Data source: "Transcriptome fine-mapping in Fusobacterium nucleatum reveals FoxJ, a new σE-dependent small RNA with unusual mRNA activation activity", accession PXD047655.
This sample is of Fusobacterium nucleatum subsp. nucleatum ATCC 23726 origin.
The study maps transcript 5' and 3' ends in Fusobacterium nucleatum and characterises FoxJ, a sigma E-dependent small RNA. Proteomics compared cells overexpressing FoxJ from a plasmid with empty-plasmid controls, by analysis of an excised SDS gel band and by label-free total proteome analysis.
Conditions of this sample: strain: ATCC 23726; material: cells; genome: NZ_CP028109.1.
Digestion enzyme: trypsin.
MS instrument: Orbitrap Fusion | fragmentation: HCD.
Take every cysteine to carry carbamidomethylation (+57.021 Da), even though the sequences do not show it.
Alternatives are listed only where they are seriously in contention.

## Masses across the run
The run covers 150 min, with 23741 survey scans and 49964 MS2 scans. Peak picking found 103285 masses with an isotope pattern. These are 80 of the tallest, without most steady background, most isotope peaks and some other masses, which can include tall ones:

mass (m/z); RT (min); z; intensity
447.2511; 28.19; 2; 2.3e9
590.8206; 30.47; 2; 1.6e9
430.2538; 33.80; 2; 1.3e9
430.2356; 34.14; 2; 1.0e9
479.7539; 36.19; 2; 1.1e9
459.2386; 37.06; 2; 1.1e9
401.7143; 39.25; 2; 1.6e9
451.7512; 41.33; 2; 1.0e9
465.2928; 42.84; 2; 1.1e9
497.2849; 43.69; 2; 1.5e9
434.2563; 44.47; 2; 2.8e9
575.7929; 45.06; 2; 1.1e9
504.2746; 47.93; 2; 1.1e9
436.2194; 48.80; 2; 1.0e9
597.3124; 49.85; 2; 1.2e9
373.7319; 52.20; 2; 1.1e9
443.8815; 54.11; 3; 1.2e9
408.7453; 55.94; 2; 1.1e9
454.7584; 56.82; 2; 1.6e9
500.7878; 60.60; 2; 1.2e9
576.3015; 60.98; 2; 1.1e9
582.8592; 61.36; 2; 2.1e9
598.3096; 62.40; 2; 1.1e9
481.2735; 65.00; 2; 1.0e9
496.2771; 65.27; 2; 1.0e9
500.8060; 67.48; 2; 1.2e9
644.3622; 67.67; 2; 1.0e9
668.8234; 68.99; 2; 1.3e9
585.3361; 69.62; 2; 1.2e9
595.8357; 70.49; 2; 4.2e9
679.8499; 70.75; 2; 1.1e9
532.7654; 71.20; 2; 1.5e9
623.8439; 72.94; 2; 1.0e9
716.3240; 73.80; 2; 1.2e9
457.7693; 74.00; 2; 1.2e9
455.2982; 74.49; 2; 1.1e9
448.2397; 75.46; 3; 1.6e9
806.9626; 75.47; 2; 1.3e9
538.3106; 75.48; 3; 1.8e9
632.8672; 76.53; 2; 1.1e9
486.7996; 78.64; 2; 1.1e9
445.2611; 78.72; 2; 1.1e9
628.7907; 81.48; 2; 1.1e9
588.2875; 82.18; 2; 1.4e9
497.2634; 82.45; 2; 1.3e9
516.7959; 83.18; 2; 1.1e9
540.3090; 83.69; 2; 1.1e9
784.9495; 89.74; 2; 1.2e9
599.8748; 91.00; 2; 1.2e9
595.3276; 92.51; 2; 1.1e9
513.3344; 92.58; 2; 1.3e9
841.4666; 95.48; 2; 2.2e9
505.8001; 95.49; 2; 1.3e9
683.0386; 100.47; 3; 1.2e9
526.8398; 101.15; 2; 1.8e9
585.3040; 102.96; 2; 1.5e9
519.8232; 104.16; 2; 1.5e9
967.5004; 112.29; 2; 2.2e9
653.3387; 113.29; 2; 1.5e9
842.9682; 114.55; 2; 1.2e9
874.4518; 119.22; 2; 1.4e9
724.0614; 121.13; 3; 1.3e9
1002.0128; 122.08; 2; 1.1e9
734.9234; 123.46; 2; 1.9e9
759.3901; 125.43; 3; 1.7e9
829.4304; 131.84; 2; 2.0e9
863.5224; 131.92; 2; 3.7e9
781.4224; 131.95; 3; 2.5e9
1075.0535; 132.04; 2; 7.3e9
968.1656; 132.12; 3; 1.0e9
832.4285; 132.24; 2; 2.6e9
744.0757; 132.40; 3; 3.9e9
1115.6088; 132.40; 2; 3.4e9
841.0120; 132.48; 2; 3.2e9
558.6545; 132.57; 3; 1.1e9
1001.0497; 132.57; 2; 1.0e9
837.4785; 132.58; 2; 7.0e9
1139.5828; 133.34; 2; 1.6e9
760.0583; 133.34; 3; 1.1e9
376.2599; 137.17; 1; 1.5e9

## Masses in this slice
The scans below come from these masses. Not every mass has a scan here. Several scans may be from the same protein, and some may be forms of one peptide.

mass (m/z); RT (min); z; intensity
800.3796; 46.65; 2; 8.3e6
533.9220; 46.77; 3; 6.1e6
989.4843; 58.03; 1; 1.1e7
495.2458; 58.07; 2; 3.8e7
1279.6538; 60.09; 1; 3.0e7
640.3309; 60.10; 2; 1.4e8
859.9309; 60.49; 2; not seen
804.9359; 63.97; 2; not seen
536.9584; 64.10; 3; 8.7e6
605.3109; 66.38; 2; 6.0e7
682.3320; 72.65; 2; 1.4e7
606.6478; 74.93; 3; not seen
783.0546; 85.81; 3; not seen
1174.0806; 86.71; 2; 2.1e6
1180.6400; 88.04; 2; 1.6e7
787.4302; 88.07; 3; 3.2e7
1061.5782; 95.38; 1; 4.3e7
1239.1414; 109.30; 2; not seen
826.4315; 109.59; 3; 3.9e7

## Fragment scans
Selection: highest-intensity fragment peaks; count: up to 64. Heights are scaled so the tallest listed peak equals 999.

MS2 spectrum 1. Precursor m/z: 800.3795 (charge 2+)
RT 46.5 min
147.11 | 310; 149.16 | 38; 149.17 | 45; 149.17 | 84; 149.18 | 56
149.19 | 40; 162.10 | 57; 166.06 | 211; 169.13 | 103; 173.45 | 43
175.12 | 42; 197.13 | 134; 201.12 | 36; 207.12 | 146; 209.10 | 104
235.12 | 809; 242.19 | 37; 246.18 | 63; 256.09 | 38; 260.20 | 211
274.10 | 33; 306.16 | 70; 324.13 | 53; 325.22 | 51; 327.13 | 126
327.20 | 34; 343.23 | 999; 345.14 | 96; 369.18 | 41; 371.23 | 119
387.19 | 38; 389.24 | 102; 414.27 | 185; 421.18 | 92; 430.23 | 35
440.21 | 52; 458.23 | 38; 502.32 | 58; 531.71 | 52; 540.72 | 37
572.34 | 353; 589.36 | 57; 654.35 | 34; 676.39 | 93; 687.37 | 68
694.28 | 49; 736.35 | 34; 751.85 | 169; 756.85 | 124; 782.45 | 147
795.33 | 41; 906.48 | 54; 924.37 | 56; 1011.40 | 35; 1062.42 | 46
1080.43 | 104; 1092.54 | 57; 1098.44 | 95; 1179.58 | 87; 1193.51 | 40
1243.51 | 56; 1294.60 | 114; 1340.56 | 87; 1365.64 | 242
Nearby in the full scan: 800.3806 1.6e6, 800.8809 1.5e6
Peak labels:
147.11  y1 +K
260.20  y2 +L
389.24  y3 +E
502.32  y4 +I
589.36  y5 +S
676.39  y6 +S
906.48  y8 +TE
1092.54  y10 +GE
1179.58  y11 +S
1294.60  y12 +D
1365.64  y13 +A
751.85  y14^2 +H
235.12  b2 +PH
306.16  b3 +A
421.18  b4 +D
694.28  b7 +SGE
795.33  b8 +T
924.37  b9 +E
1011.40  b10 +S
1098.44  b11 +S
1340.56  b13 +IE
242.19  y2-H2O
371.23  y3-H2O
1080.43  b11-H2O
540.72  b11-H2O^2
1193.51  b12-H2O
207.12  a2
201.12  int(SI)
209.10  int(HA)
256.09  int(ADS-H2O)
274.10  int(ADS)
324.13  int(HAD)
Shortlist:
- PHADSGETESSIELK	very high, 99%

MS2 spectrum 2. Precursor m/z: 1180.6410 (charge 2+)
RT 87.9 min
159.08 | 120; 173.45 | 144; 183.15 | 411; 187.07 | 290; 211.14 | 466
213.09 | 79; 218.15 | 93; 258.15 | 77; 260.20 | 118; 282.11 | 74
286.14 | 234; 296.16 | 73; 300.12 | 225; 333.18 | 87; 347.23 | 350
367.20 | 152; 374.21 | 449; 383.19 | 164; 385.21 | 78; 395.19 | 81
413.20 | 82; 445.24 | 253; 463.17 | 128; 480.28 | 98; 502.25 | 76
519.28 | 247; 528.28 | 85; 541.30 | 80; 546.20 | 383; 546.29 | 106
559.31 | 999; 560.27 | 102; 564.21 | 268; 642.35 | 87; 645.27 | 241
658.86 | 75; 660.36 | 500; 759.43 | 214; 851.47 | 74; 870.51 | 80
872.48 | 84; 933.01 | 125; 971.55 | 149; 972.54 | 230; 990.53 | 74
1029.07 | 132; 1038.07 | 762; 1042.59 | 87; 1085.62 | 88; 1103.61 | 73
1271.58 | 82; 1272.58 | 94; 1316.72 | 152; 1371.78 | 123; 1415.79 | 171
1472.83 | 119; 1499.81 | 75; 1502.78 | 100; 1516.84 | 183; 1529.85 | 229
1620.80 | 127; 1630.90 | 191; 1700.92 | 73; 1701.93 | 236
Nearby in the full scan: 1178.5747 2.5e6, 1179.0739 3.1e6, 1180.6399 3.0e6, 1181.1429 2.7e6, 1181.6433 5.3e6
Peak labels:
260.20  y2 +LK
347.23  y3 +S
559.31  y5 +PD
660.36  y6 +T
759.43  y7 +V
972.54  y9 +NV
1085.62  y10 +I
1371.78  y13 +GSK[Methyl]
1472.83  y14 +T
1529.85  y15 +G
1630.90  y16 +T
1701.93  y17 +A
851.47  y17^2
933.01  y18^2 +Y
1038.07  y20^2 +PL
187.07  b2 +DA
286.14  b3 +V
383.19  b4 +P
1502.78  b15
1700.92  b17 +VV
541.30  y5-H2O
642.35  y6-H2O
1029.07  y20-H2O^2
159.08  a2
258.15  a3
183.15  int(PL-CO)
211.14  int(PL)
213.09  int(PD)
282.11  int(PDS-H2O)
300.12  int(PDS)
374.21  int(PLY)
413.20  int(VTPD)
445.24  int(PLYA)
546.29  int(PLYAT)
Shortlist:
- DAVPLYATGTGSK[Methyl]INVVTPDSLK	high, 85%

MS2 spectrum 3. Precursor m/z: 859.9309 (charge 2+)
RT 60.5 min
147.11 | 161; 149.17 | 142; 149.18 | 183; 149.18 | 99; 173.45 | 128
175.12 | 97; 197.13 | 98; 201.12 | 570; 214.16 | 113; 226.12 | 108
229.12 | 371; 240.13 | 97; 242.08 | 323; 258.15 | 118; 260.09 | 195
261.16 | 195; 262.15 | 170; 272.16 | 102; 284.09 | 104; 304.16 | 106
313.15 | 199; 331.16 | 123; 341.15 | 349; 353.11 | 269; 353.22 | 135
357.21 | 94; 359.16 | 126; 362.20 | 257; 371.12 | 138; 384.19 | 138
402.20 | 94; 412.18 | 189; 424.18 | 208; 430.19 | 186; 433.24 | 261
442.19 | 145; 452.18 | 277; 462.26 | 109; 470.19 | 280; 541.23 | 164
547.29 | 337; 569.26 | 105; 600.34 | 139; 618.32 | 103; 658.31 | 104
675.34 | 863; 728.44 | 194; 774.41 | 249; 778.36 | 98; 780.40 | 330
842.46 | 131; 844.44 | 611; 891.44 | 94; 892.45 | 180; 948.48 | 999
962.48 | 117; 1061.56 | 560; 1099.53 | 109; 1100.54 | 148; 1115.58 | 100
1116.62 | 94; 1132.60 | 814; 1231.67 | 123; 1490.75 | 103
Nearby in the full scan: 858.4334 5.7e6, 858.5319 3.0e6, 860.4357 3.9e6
Peak labels:
147.11  y1 +K
261.16  y2 +N
362.20  y3 +T
433.24  y4 +A
547.29  y5 +N
618.32  y6 +A
675.34  y7 +G
774.41  y8 +V
948.48  y10 +SS
1061.56  y11 +L
1132.60  y12 +A
1231.67  y13 +V
1490.75  y16 +N[Deamidated]GS
229.12  b2 +VE
1115.58  y12-NH3
470.19  b5-H2O
569.26  b6-H2O
201.12  a2
240.13  int(SVA-H2O)
242.08  int(N[Deamidated]GS-H2O)
258.15  int(SVA)
260.09  int(N[Deamidated]GS)
272.16  int(ALS)
331.16  int(SSVG)
359.16  int(N[Deamidated]GSV)
Shortlist:
- VEN[Deamidated]GSVALSSVGANATNK	very high, 98%

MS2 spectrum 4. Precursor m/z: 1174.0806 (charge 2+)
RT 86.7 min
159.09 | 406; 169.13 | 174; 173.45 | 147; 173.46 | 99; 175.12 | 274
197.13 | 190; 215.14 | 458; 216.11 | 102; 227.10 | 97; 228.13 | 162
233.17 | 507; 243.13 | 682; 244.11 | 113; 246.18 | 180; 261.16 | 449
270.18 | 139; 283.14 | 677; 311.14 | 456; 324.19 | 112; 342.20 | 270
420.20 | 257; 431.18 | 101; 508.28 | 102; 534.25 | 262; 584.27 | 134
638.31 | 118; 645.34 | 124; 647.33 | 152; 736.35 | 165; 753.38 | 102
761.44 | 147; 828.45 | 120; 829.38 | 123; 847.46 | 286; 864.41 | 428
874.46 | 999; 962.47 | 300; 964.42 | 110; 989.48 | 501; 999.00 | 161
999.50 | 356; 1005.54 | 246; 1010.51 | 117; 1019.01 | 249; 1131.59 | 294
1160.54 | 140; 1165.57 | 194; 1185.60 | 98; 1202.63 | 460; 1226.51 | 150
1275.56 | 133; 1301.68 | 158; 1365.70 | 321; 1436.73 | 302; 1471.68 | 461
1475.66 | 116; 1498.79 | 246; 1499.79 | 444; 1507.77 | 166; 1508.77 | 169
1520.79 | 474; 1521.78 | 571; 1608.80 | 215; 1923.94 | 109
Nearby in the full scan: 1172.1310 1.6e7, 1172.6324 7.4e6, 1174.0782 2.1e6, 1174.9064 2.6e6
Peak labels:
175.12  y1 +R
420.20  y3 +MN
534.25  y4 +N
647.33  y5 +I
874.46  y8 +GGI
989.48  y9 +D
1131.59  y10 +K[Methyl]
1202.63  y11 +A
1365.70  y12 +Y
1436.73  y13 +A
1507.77  y14 +A
1923.94  y19
962.47  y19^2
1019.01  y20^2 +L
311.14  b2 +FY
1185.60  y11-NH3
1010.51  y20-NH3^2
283.14  a2
1165.57  p-NH3^2
228.13  int(LGG)
1508.77  y14+i
Shortlist:
- FYLGGNSTAAYAK[Methyl]DGGIINMNR	high, 90%

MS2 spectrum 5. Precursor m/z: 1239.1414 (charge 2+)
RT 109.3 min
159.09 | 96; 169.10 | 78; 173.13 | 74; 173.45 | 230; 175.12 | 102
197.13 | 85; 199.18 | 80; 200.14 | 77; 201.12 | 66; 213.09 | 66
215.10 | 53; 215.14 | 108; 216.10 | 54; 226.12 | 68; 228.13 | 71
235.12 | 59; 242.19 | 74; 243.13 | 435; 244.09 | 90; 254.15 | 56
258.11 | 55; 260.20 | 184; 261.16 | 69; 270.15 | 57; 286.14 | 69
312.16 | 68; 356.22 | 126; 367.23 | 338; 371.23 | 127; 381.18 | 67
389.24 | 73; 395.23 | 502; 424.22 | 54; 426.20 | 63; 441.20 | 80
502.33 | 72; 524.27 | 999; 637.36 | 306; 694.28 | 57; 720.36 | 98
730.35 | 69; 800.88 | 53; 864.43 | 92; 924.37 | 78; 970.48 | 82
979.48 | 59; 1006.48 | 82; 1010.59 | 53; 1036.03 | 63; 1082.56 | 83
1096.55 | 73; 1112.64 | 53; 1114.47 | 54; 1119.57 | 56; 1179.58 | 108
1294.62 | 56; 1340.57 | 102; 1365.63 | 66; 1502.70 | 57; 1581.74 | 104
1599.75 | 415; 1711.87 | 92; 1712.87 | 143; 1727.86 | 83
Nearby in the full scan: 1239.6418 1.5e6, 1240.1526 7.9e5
Relative to scan 1, the neutral mass is about 877.52 Da heavier. The peaks in common include that scan's y2, y3, y4, y11 and y13.
Peak labels:
260.20  y2 +LK
389.24  y3 +E
502.33  y4 +I
1179.58  y11
1365.63  y13 +AD
1502.70  y14 +H
1599.75  y15 +P
1727.86  y16 +K
864.43  y16^2
395.23  b4
524.27  b5 +E
637.36  b6 +L
242.19  y2-H2O
371.23  y3-H2O
1581.74  y15-H2O
979.48  b19-H2O^2
1036.03  b20-H2O^2
254.15  a3
367.23  a4
173.13  int(SI-CO)
201.12  int(SI)
215.14  int(LE-CO)
235.12  int(PH)
243.13  int(LE)
356.22  int(ILE)
Shortlist:
- [Gln->pyro-Glu]-QGILELIKPHADSGETESSIELK	very high, 99%

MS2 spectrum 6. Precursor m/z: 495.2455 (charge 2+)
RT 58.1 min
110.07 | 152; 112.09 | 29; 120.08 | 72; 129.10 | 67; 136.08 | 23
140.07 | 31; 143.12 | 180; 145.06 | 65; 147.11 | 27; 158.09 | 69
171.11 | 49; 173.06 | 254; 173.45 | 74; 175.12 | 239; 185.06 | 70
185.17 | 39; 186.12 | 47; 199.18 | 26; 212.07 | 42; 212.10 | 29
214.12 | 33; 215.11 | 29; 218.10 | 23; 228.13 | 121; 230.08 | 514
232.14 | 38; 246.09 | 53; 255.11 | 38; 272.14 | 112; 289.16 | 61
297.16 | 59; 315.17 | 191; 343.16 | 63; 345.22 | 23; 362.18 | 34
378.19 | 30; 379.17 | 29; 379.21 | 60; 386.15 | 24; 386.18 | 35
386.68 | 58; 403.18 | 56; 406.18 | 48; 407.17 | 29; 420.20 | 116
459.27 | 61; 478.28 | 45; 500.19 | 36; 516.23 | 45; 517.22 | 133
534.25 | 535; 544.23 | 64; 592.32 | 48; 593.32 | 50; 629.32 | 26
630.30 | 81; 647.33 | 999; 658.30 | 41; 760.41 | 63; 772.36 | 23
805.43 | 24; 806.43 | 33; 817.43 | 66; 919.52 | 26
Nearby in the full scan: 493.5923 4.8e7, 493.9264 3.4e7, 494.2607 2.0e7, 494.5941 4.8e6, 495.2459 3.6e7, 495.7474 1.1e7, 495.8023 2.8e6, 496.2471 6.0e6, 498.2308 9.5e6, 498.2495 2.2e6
Relative to scan 4, this peptide measures about 1357.67 Da lighter. The peaks in common include scan 4's y1, y3, y4 and y5.
Peak labels:
175.12  y1 +R
289.16  y2 +N
420.20  y3 +M
534.25  y4 +N
647.33  y5 +I
760.41  y6 +I
817.43  y7 +G
173.06  b2 +DG
230.08  b3 +G
343.16  b4 +I
158.09  y1-NH3
272.14  y2-NH3
403.18  y3-NH3
516.23  y4-H2O
517.22  y4-NH3
630.30  y5-NH3
212.07  b3-H2O
145.06  a2
315.17  a4
143.12  int(GI-CO)
171.11  int(GI)
218.10  int(NM-CO)
228.13  int(IN)
246.09  int(NM)
112.09  R-NH3 immonium
Shortlist:
- DGGIINMNR	very high, 99%

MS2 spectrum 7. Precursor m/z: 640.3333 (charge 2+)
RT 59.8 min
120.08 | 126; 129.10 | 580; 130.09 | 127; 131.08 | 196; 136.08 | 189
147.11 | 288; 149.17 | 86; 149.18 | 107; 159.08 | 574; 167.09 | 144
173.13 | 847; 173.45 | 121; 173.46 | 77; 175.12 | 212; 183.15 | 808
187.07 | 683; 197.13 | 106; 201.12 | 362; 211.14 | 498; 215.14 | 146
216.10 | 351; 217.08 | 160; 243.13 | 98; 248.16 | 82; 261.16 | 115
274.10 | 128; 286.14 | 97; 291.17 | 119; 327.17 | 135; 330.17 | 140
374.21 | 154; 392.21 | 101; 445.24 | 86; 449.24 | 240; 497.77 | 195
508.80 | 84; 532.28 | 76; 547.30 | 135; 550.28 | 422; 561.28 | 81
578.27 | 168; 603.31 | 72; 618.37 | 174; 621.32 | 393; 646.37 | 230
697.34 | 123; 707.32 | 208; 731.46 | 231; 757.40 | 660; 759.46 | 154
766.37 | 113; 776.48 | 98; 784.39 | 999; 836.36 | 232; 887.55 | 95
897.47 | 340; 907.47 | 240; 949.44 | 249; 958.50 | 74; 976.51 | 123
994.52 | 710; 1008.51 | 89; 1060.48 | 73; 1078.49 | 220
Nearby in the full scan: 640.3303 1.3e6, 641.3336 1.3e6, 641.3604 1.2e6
Against scan 2, the neutral mass is about 1080.62 Da lighter. The peaks in common include scan 2's b2 and b3. Shifted by that mass: that scan's y13 to 291.17 (y3 here), y14 to 392.21 (y4 here), y15 to 449.24 (y5 here), y16 to 550.28 (y6 here), y17 to 621.32 (y7 here).
Peak labels:
147.11  y1 +K
291.17  y3 +GS
392.21  y4 +T
449.24  y5 +G
550.28  y6 +T
621.32  y7 +A
784.39  y8 +Y
897.47  y9 +L
994.52  y10 +P
497.77  y10^2
547.30  y11^2 +V
187.07  b2 +DA
286.14  b3 +V
129.10  y1-H2O
130.09  y1-NH3
374.21  y4-H2O
532.28  y6-H2O
603.31  y7-H2O
766.37  y8-H2O
976.51  y10-H2O
159.08  a2
183.15  int(PL-CO)
197.13  int(VP)
211.14  int(PL)
216.10  int(GTG)
445.24  int(PLYA)
136.08  Y immonium
Shortlist:
- DAVPLYATGTGSK	very high, 99%

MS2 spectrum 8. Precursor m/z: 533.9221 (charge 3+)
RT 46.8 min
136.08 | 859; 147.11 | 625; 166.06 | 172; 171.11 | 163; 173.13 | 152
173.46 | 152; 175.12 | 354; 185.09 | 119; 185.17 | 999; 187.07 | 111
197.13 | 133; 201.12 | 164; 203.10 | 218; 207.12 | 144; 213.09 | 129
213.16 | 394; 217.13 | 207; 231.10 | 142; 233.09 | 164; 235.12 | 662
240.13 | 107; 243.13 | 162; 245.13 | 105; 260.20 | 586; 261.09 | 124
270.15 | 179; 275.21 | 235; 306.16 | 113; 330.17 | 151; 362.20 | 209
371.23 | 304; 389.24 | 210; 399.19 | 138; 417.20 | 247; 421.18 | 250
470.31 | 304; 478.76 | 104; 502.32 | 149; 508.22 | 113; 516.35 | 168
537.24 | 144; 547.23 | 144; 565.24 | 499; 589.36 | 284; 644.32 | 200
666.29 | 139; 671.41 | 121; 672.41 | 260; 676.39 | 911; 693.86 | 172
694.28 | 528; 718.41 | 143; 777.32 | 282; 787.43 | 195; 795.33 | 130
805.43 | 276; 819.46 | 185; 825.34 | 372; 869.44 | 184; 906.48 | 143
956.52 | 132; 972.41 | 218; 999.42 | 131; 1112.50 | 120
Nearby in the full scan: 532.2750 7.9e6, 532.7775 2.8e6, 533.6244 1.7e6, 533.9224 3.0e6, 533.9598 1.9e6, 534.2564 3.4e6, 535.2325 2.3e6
The same neutral mass as scan 1, at another charge and at about the same time. The peaks in common include scan 1's b8, y1, y2, y3, y4, y5, y6 and y8.
Peak labels:
147.11  y1 +K
260.20  y2 +L
389.24  y3 +E
502.32  y4 +I
589.36  y5 +S
676.39  y6 +S
805.43  y7 +E
906.48  y8 +T
235.12  b2 +PH
306.16  b3 +A
421.18  b4 +D
508.22  b5 +S
565.24  b6 +G
694.28  b7 +E
795.33  b8 +T
371.23  y3-H2O
787.43  y7-H2O
547.23  b6-H2O
777.32  b8-H2O
207.12  a2
537.24  a6
666.29  a7
173.13  int(SI-CO)
187.07  int(AD)
201.12  int(SI)
203.10  int(ET-CO)
213.09  int(ET-H2O)
231.10  int(ET)
243.13  int(IE)
330.17  int(SIE)
417.20  int(ESSI)
Shortlist:
- PHADSGETESSIELK	very high, 99%

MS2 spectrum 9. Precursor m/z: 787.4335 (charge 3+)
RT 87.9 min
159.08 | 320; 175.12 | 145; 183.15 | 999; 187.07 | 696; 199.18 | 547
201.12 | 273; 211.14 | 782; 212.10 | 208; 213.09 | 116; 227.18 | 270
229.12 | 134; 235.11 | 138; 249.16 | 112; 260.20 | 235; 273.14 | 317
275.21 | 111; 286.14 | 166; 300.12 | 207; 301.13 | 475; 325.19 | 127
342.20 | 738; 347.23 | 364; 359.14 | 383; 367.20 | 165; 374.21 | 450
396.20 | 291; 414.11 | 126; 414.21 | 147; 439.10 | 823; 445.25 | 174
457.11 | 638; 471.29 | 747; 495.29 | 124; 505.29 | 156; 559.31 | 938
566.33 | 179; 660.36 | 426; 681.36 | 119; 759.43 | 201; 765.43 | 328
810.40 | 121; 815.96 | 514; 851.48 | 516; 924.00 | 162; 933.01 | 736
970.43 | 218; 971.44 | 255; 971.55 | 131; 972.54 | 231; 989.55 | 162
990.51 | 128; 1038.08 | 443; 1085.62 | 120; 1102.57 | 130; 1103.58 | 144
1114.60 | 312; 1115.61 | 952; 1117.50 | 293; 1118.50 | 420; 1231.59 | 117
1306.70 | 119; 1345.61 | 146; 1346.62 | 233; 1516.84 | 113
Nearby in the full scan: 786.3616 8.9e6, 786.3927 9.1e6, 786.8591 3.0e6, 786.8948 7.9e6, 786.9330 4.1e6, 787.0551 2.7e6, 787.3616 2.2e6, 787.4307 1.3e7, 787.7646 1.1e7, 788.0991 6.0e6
Same neutral mass as scan 2, in a different charge state and at about the same time. Recurring here: that scan's y5, y6, y7, y9, y10, y17^2, y18^2 and y20^2.
Peak labels:
260.20  y2 +LK
347.23  y3 +S
559.31  y5 +PD
660.36  y6 +T
759.43  y7 +V
972.54  y9 +NV
1085.62  y10 +I
765.43  y15^2
815.96  y16^2 +T
851.48  y17^2 +A
933.01  y18^2 +Y
989.55  y19^2 +L
1038.08  y20^2 +P
187.07  b2 +DA
286.14  b3 +V
924.00  y18-H2O^2
159.08  a2
300.12  int(PDS)
374.21  int(PLY)
445.25  int(PLYA)
Shortlist:
- DAVPLYATGTGSK[Methyl]INVVTPDSLK	high, 85%

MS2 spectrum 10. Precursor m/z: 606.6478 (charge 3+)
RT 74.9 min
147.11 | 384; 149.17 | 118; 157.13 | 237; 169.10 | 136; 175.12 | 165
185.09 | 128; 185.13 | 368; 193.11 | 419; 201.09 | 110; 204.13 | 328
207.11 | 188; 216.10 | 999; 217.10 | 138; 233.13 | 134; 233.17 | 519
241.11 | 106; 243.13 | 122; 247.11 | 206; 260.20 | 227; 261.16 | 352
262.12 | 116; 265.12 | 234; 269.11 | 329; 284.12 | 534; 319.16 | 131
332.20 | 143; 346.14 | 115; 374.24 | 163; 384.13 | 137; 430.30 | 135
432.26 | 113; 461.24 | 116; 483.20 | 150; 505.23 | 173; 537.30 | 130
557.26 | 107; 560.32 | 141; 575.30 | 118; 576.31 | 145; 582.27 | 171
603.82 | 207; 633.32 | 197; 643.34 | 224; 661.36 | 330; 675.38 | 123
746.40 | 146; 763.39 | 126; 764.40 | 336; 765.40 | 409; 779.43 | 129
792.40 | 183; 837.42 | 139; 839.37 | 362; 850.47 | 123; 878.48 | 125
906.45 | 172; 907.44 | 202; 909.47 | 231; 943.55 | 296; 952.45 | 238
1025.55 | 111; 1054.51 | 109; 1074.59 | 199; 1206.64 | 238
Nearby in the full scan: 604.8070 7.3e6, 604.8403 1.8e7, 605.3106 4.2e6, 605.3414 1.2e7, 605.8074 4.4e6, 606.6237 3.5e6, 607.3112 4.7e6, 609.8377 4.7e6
Peak labels:
147.11  y1 +K
204.13  y2 +G
319.16  y3 +N[Deamidated]
505.23  y5 +GE
633.32  y6 +K
746.40  y7 +I
1206.64  y11
603.82  y11^2
216.10  b2 +TN
909.47  b9
1054.51  b10-H2O
284.12  int(PAD)
461.24  int(PSIY)
Shortlist:
- TNLPADPSIYIKGEN[Deamidated]GK	very high, 98%

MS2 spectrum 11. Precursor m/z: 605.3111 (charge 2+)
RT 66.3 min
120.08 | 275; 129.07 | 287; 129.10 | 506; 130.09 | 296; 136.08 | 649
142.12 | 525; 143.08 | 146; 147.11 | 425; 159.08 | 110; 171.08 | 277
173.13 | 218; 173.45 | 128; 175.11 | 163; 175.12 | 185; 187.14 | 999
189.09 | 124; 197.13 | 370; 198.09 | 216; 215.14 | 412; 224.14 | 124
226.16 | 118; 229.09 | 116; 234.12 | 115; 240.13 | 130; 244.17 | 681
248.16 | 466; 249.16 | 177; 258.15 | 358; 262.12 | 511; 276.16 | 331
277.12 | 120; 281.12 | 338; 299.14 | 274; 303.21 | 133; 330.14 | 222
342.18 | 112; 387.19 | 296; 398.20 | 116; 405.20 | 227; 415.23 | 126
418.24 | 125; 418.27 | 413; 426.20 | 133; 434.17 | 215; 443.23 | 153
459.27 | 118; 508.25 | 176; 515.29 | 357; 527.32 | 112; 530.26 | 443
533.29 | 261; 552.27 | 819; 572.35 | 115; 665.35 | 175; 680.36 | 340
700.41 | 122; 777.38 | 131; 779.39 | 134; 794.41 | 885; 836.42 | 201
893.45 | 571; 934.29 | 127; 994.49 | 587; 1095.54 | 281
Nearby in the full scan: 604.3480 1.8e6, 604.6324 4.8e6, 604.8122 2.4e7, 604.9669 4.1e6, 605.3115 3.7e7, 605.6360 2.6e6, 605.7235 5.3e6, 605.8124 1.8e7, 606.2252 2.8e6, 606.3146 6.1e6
Peak labels:
147.11  y1 +K
248.16  y2 +T
418.27  y4 +GI
533.29  y5 +D
680.36  y6 +F
794.41  y7 +N
129.07  b2 +GA
530.26  b6
129.10  y1-H2O
130.09  y1-NH3
777.38  y7-NH3
198.09  b3-H2O
299.14  b4-H2O
398.20  b5-H2O
387.19  int(DGIT)
434.17  int(NFDG)
120.08  F immonium
Shortlist:
- GASTVNFDGITK	very high, 99%
Probably mixed in: ITTGGNIFEEK/2 at m/z 604.81, with b2 215.14, y2 276.16, y3 405.20, y4 552.27, y5 665.35, y6 779.39, y7 836.42, y9 994.49, y10 1095.54

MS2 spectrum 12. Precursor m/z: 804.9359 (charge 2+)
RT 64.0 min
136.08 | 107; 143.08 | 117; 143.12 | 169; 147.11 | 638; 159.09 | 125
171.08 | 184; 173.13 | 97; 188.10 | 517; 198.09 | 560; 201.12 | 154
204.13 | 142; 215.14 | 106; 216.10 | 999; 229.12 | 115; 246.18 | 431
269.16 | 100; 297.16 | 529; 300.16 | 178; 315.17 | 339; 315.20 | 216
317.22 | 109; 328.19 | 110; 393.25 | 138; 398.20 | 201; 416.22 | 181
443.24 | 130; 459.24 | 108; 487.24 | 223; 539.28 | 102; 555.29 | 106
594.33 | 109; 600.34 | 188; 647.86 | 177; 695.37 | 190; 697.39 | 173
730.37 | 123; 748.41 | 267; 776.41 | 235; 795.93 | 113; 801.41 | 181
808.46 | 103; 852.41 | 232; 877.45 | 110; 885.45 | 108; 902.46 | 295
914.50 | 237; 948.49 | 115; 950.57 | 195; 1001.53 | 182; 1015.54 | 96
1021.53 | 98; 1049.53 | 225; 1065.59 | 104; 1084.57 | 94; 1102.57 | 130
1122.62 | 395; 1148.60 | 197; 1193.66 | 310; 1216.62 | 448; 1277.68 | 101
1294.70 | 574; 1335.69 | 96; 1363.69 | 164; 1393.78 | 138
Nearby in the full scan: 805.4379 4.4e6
Peak labels:
147.11  y1 +K
246.18  y2 +V
393.25  y3 +F
594.33  y5 +SN
695.37  y6 +T
808.46  y7 +I
950.57  y8 +K[Methyl]
1065.59  y9 +D
1122.62  y10 +G
1193.66  y11 +A
1294.70  y12 +T
647.86  y12^2
1393.78  y13 +V
697.39  y13^2
216.10  b2 +NT
315.17  b3 +V
416.22  b4 +T
801.41  b8
914.50  b9 +I
1015.54  b10 +T
1102.57  b11 +S
1216.62  b12 +N
1363.69  b13 +F
1277.68  y12-NH3
198.09  b2-H2O
297.16  b3-H2O
398.20  b4-H2O
1084.57  b11-H2O
188.10  a2
1335.69  a13
795.93  p-H2O^2
173.13  int(TV-CO)
201.12  int(TV)
215.14  int(IT)
Shortlist:
- NTVTAGDK[Methyl]ITSNFVK	high, 90%

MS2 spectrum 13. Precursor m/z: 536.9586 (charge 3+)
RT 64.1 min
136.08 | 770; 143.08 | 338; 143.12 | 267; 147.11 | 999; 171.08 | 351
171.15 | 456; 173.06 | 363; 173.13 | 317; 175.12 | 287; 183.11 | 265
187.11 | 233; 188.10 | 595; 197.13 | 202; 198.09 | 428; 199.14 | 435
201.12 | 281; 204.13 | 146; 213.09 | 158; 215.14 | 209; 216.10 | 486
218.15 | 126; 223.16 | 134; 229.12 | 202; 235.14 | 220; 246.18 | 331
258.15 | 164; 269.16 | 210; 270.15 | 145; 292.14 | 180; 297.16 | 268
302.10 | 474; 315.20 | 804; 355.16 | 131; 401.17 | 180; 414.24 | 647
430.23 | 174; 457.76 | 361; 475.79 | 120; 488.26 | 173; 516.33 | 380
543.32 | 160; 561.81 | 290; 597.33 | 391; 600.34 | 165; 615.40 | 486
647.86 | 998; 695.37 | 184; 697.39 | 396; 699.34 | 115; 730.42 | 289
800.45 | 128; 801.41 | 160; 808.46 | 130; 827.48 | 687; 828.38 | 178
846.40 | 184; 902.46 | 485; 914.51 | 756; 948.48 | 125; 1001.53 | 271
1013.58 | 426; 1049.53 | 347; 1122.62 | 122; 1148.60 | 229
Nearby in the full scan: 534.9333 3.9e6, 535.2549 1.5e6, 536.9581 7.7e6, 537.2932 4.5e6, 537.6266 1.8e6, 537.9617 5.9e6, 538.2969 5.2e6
The same neutral mass as scan 12, in a different charge state and at about the same time. Shared peaks include that scan's b8, y1, y2, y6, y7, y10, y12^2 and y13^2.
Peak labels:
147.11  y1 +K
246.18  y2 +V
197.13  y3^2 +F
695.37  y6 +TSN
808.46  y7 +I
475.79  y8^2 +K[Methyl]
1122.62  y10 +GD
561.81  y10^2
597.33  y11^2 +A
647.86  y12^2 +T
697.39  y13^2 +V
216.10  b2 +NT
801.41  b8
198.09  b2-H2O
297.16  b3-H2O
188.10  a2
Shortlist:
- NTVTAGDK[Methyl]ITSNFVK	high, 90%

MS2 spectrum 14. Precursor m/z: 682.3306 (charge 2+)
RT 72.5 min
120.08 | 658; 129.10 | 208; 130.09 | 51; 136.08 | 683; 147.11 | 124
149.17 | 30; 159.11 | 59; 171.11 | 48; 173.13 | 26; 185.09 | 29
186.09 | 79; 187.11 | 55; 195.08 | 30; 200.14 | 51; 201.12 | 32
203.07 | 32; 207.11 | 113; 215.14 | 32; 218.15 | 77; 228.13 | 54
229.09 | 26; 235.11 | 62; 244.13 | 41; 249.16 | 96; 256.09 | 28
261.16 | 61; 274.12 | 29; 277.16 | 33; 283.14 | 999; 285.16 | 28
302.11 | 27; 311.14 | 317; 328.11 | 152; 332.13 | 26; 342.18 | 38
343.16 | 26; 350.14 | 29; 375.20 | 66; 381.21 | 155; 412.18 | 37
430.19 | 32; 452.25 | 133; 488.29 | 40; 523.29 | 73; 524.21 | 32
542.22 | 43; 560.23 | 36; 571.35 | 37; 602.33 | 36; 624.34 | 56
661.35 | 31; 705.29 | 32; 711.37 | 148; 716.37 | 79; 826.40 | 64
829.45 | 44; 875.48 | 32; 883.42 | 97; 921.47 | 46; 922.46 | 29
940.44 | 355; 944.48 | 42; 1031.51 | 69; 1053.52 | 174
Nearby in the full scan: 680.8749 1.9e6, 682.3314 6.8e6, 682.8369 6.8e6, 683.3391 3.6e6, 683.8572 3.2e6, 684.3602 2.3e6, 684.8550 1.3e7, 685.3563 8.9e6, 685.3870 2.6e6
Peak labels:
147.11  y1 +K
218.15  y2 +A
381.21  y3 +Y
452.25  y4 +A
523.29  y5 +A
624.34  y6 +T
711.37  y7 +S
826.40  y8 +N[Deamidated]
883.42  y9 +G
940.44  y10 +G
1053.52  y11 +L
311.14  b2 +FY
129.10  y1-H2O
130.09  y1-NH3
200.14  y2-H2O
201.12  y2-NH3
283.14  a2
171.11  int(LG)
203.07  int(N[Deamidated]S)
207.11  int(AY-CO)
228.13  int(LGG)
235.11  int(AY)
244.13  int(TAA)
249.16  int(YL-CO)
277.16  int(YL)
343.16  int(LGGN[Deamidated])
120.08  F immonium
136.08  Y immonium
Shortlist:
- FYLGGN[Deamidated]STAAYAK	very high, 99%

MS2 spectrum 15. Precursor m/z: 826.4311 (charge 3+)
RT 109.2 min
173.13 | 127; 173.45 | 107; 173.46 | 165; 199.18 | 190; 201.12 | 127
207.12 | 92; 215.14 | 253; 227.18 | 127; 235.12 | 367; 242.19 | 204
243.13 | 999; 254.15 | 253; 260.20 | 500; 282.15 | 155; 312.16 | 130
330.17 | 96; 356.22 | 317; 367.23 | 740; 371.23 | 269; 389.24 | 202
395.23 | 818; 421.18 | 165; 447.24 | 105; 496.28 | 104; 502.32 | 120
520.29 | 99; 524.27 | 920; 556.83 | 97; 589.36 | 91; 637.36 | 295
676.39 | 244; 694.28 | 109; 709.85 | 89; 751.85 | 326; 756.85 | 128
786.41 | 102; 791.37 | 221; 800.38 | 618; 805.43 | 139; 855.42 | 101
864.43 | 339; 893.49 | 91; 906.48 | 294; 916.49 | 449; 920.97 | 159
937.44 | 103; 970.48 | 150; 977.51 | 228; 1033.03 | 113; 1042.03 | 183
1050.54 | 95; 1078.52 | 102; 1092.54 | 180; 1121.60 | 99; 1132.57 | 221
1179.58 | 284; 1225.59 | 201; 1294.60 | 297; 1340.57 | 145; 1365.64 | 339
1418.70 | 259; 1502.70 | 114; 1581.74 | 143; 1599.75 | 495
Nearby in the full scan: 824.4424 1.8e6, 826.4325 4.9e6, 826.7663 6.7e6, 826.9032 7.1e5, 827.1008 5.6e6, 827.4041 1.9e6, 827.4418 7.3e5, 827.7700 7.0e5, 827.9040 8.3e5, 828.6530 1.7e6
Same neutral mass as scan 5, at another charge and at about the same time. The peaks in common include scan 5's y2, y3, y4, y11, y13, y14, y15 and y16^2.
Peak labels:
260.20  y2 +LK
389.24  y3 +E
502.32  y4 +I
589.36  y5 +S
676.39  y6 +S
805.43  y7 +E
906.48  y8 +T
1092.54  y10 +GE
1179.58  y11 +S
1294.60  y12 +D
1365.64  y13 +A
1502.70  y14 +H
751.85  y14^2
1599.75  y15 +P
800.38  y15^2
864.43  y16^2 +K
920.97  y17^2 +I
977.51  y18^2 +L
1042.03  y19^2 +E
282.15  b3 +[Gln->pyro-Glu]-QGI
395.23  b4 +L
524.27  b5 +E
637.36  b6 +L
556.83  b10^2
786.41  b15^2
242.19  y2-H2O
371.23  y3-H2O
1581.74  y15-H2O
791.37  y15-H2O^2
855.42  y16-H2O^2
1033.03  y19-H2O^2
254.15  a3
367.23  a4
496.28  a5
173.13  int(SI-CO)
199.18  int(IL-CO)
201.12  int(SI)
207.12  int(PH-CO)
215.14  int(LE-CO)
227.18  int(IL)
235.12  int(PH)
243.13  int(LE)
312.16  int(SIE-H2O)
330.17  int(SIE)
356.22  int(ILE)
421.18  int(PHAD)
Shortlist:
- [Gln->pyro-Glu]-QGILELIKPHADSGETESSIELK	very high, 99%

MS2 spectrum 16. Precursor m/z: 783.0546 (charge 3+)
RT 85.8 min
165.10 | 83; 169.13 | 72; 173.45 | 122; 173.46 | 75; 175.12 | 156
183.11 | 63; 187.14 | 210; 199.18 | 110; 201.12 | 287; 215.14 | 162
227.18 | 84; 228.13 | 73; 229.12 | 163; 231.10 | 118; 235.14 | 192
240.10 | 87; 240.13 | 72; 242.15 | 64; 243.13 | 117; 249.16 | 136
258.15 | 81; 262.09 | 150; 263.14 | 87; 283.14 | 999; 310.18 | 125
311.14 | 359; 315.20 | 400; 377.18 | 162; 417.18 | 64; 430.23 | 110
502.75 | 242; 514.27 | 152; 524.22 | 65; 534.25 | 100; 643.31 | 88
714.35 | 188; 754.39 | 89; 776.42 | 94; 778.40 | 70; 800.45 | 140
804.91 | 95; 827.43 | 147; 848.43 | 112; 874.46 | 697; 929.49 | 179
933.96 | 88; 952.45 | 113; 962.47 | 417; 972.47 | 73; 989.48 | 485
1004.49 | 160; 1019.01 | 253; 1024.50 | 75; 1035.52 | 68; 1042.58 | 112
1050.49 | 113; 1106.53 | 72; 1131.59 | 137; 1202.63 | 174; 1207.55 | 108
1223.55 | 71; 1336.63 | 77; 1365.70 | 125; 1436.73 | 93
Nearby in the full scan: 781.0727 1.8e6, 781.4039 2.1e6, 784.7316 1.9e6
The same neutral mass as scan 4, in a different charge state. Shared peaks include scan 4's y8, y9, y10, y11, y12, y13, y19^2 and y20^2.
Peak labels:
175.12  y1 +R
534.25  y4 +NMN
874.46  y8
989.48  y9 +D
1131.59  y10 +K[Methyl]
1202.63  y11 +A
1365.70  y12 +Y
1436.73  y13 +A
754.39  y14^2 +A
804.91  y15^2 +T
848.43  y16^2 +S
933.96  y18^2 +GN
962.47  y19^2 +G
1019.01  y20^2 +L
311.14  b2 +FY
972.47  y9-NH3
283.14  a2
199.18  int(II-CO)
227.18  int(II)
228.13  int(IN)
258.15  int(K[Methyl]D)
377.18  int(AAYA)
Shortlist:
- FYLGGNSTAAYAK[Methyl]DGGIINMNR	high, 90%

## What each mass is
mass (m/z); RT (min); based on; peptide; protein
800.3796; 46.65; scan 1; PHADSGETESSIELK; Outer membrane autotransporter barrel domain protein (D5REK4)
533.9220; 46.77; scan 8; PHADSGETESSIELK; Outer membrane autotransporter barrel domain protein (D5REK4)
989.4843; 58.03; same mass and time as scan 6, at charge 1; DGGIINMNR; Outer membrane autotransporter barrel domain protein (D5REK4)
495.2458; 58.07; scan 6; DGGIINMNR; Outer membrane autotransporter barrel domain protein (D5REK4)
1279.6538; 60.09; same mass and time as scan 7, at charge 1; DAVPLYATGTGSK; Outer membrane autotransporter barrel domain protein (D5REK4)
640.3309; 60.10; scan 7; DAVPLYATGTGSK; Outer membrane autotransporter barrel domain protein (D5REK4)
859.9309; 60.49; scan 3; VEN[Deamidated]GSVALSSVGANATNK; Outer membrane autotransporter barrel domain protein (D5REK4)
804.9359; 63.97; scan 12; NTVTAGDK[Methyl]ITSNFVK; Outer membrane autotransporter barrel domain protein (D5REK4)
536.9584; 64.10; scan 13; NTVTAGDK[Methyl]ITSNFVK; Outer membrane autotransporter barrel domain protein (D5REK4)
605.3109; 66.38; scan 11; GASTVNFDGITK; Outer membrane autotransporter barrel domain protein (D5REK4) (or a close relative)
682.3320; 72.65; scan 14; FYLGGN[Deamidated]STAAYAK; Outer membrane autotransporter barrel domain protein (D5REK4)
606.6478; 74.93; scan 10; TNLPADPSIYIKGEN[Deamidated]GK; Outer membrane autotransporter barrel domain protein (D5REK4)
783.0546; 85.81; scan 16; FYLGGNSTAAYAK[Methyl]DGGIINMNR; Outer membrane autotransporter barrel domain protein (D5REK4)
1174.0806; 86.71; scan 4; FYLGGNSTAAYAK[Methyl]DGGIINMNR; Outer membrane autotransporter barrel domain protein (D5REK4)
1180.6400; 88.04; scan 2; DAVPLYATGTGSK[Methyl]INVVTPDSLK; Outer membrane autotransporter barrel domain protein (D5REK4)
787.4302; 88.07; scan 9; DAVPLYATGTGSK[Methyl]INVVTPDSLK; Outer membrane autotransporter barrel domain protein (D5REK4)
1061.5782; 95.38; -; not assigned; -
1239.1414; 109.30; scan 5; [Gln->pyro-Glu]-QGILELIKPHADSGETESSIELK; Outer membrane autotransporter barrel domain protein (D5REK4)
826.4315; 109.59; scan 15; [Gln->pyro-Glu]-QGILELIKPHADSGETESSIELK; Outer membrane autotransporter barrel domain protein (D5REK4)

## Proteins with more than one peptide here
- Scans 1, 2, 3, 4, 5, 6, 7, 8, 9, 10, 11, 12, 13, 14, 15 and 16: 11 peptides of Outer membrane autotransporter barrel domain protein (HMPREF0397_1639, D5REK4). These scans cover residues 643-665, 677-688, 710-786 and 807-824 of its 3461 residues. 1 of the peptides could also come from a close relative.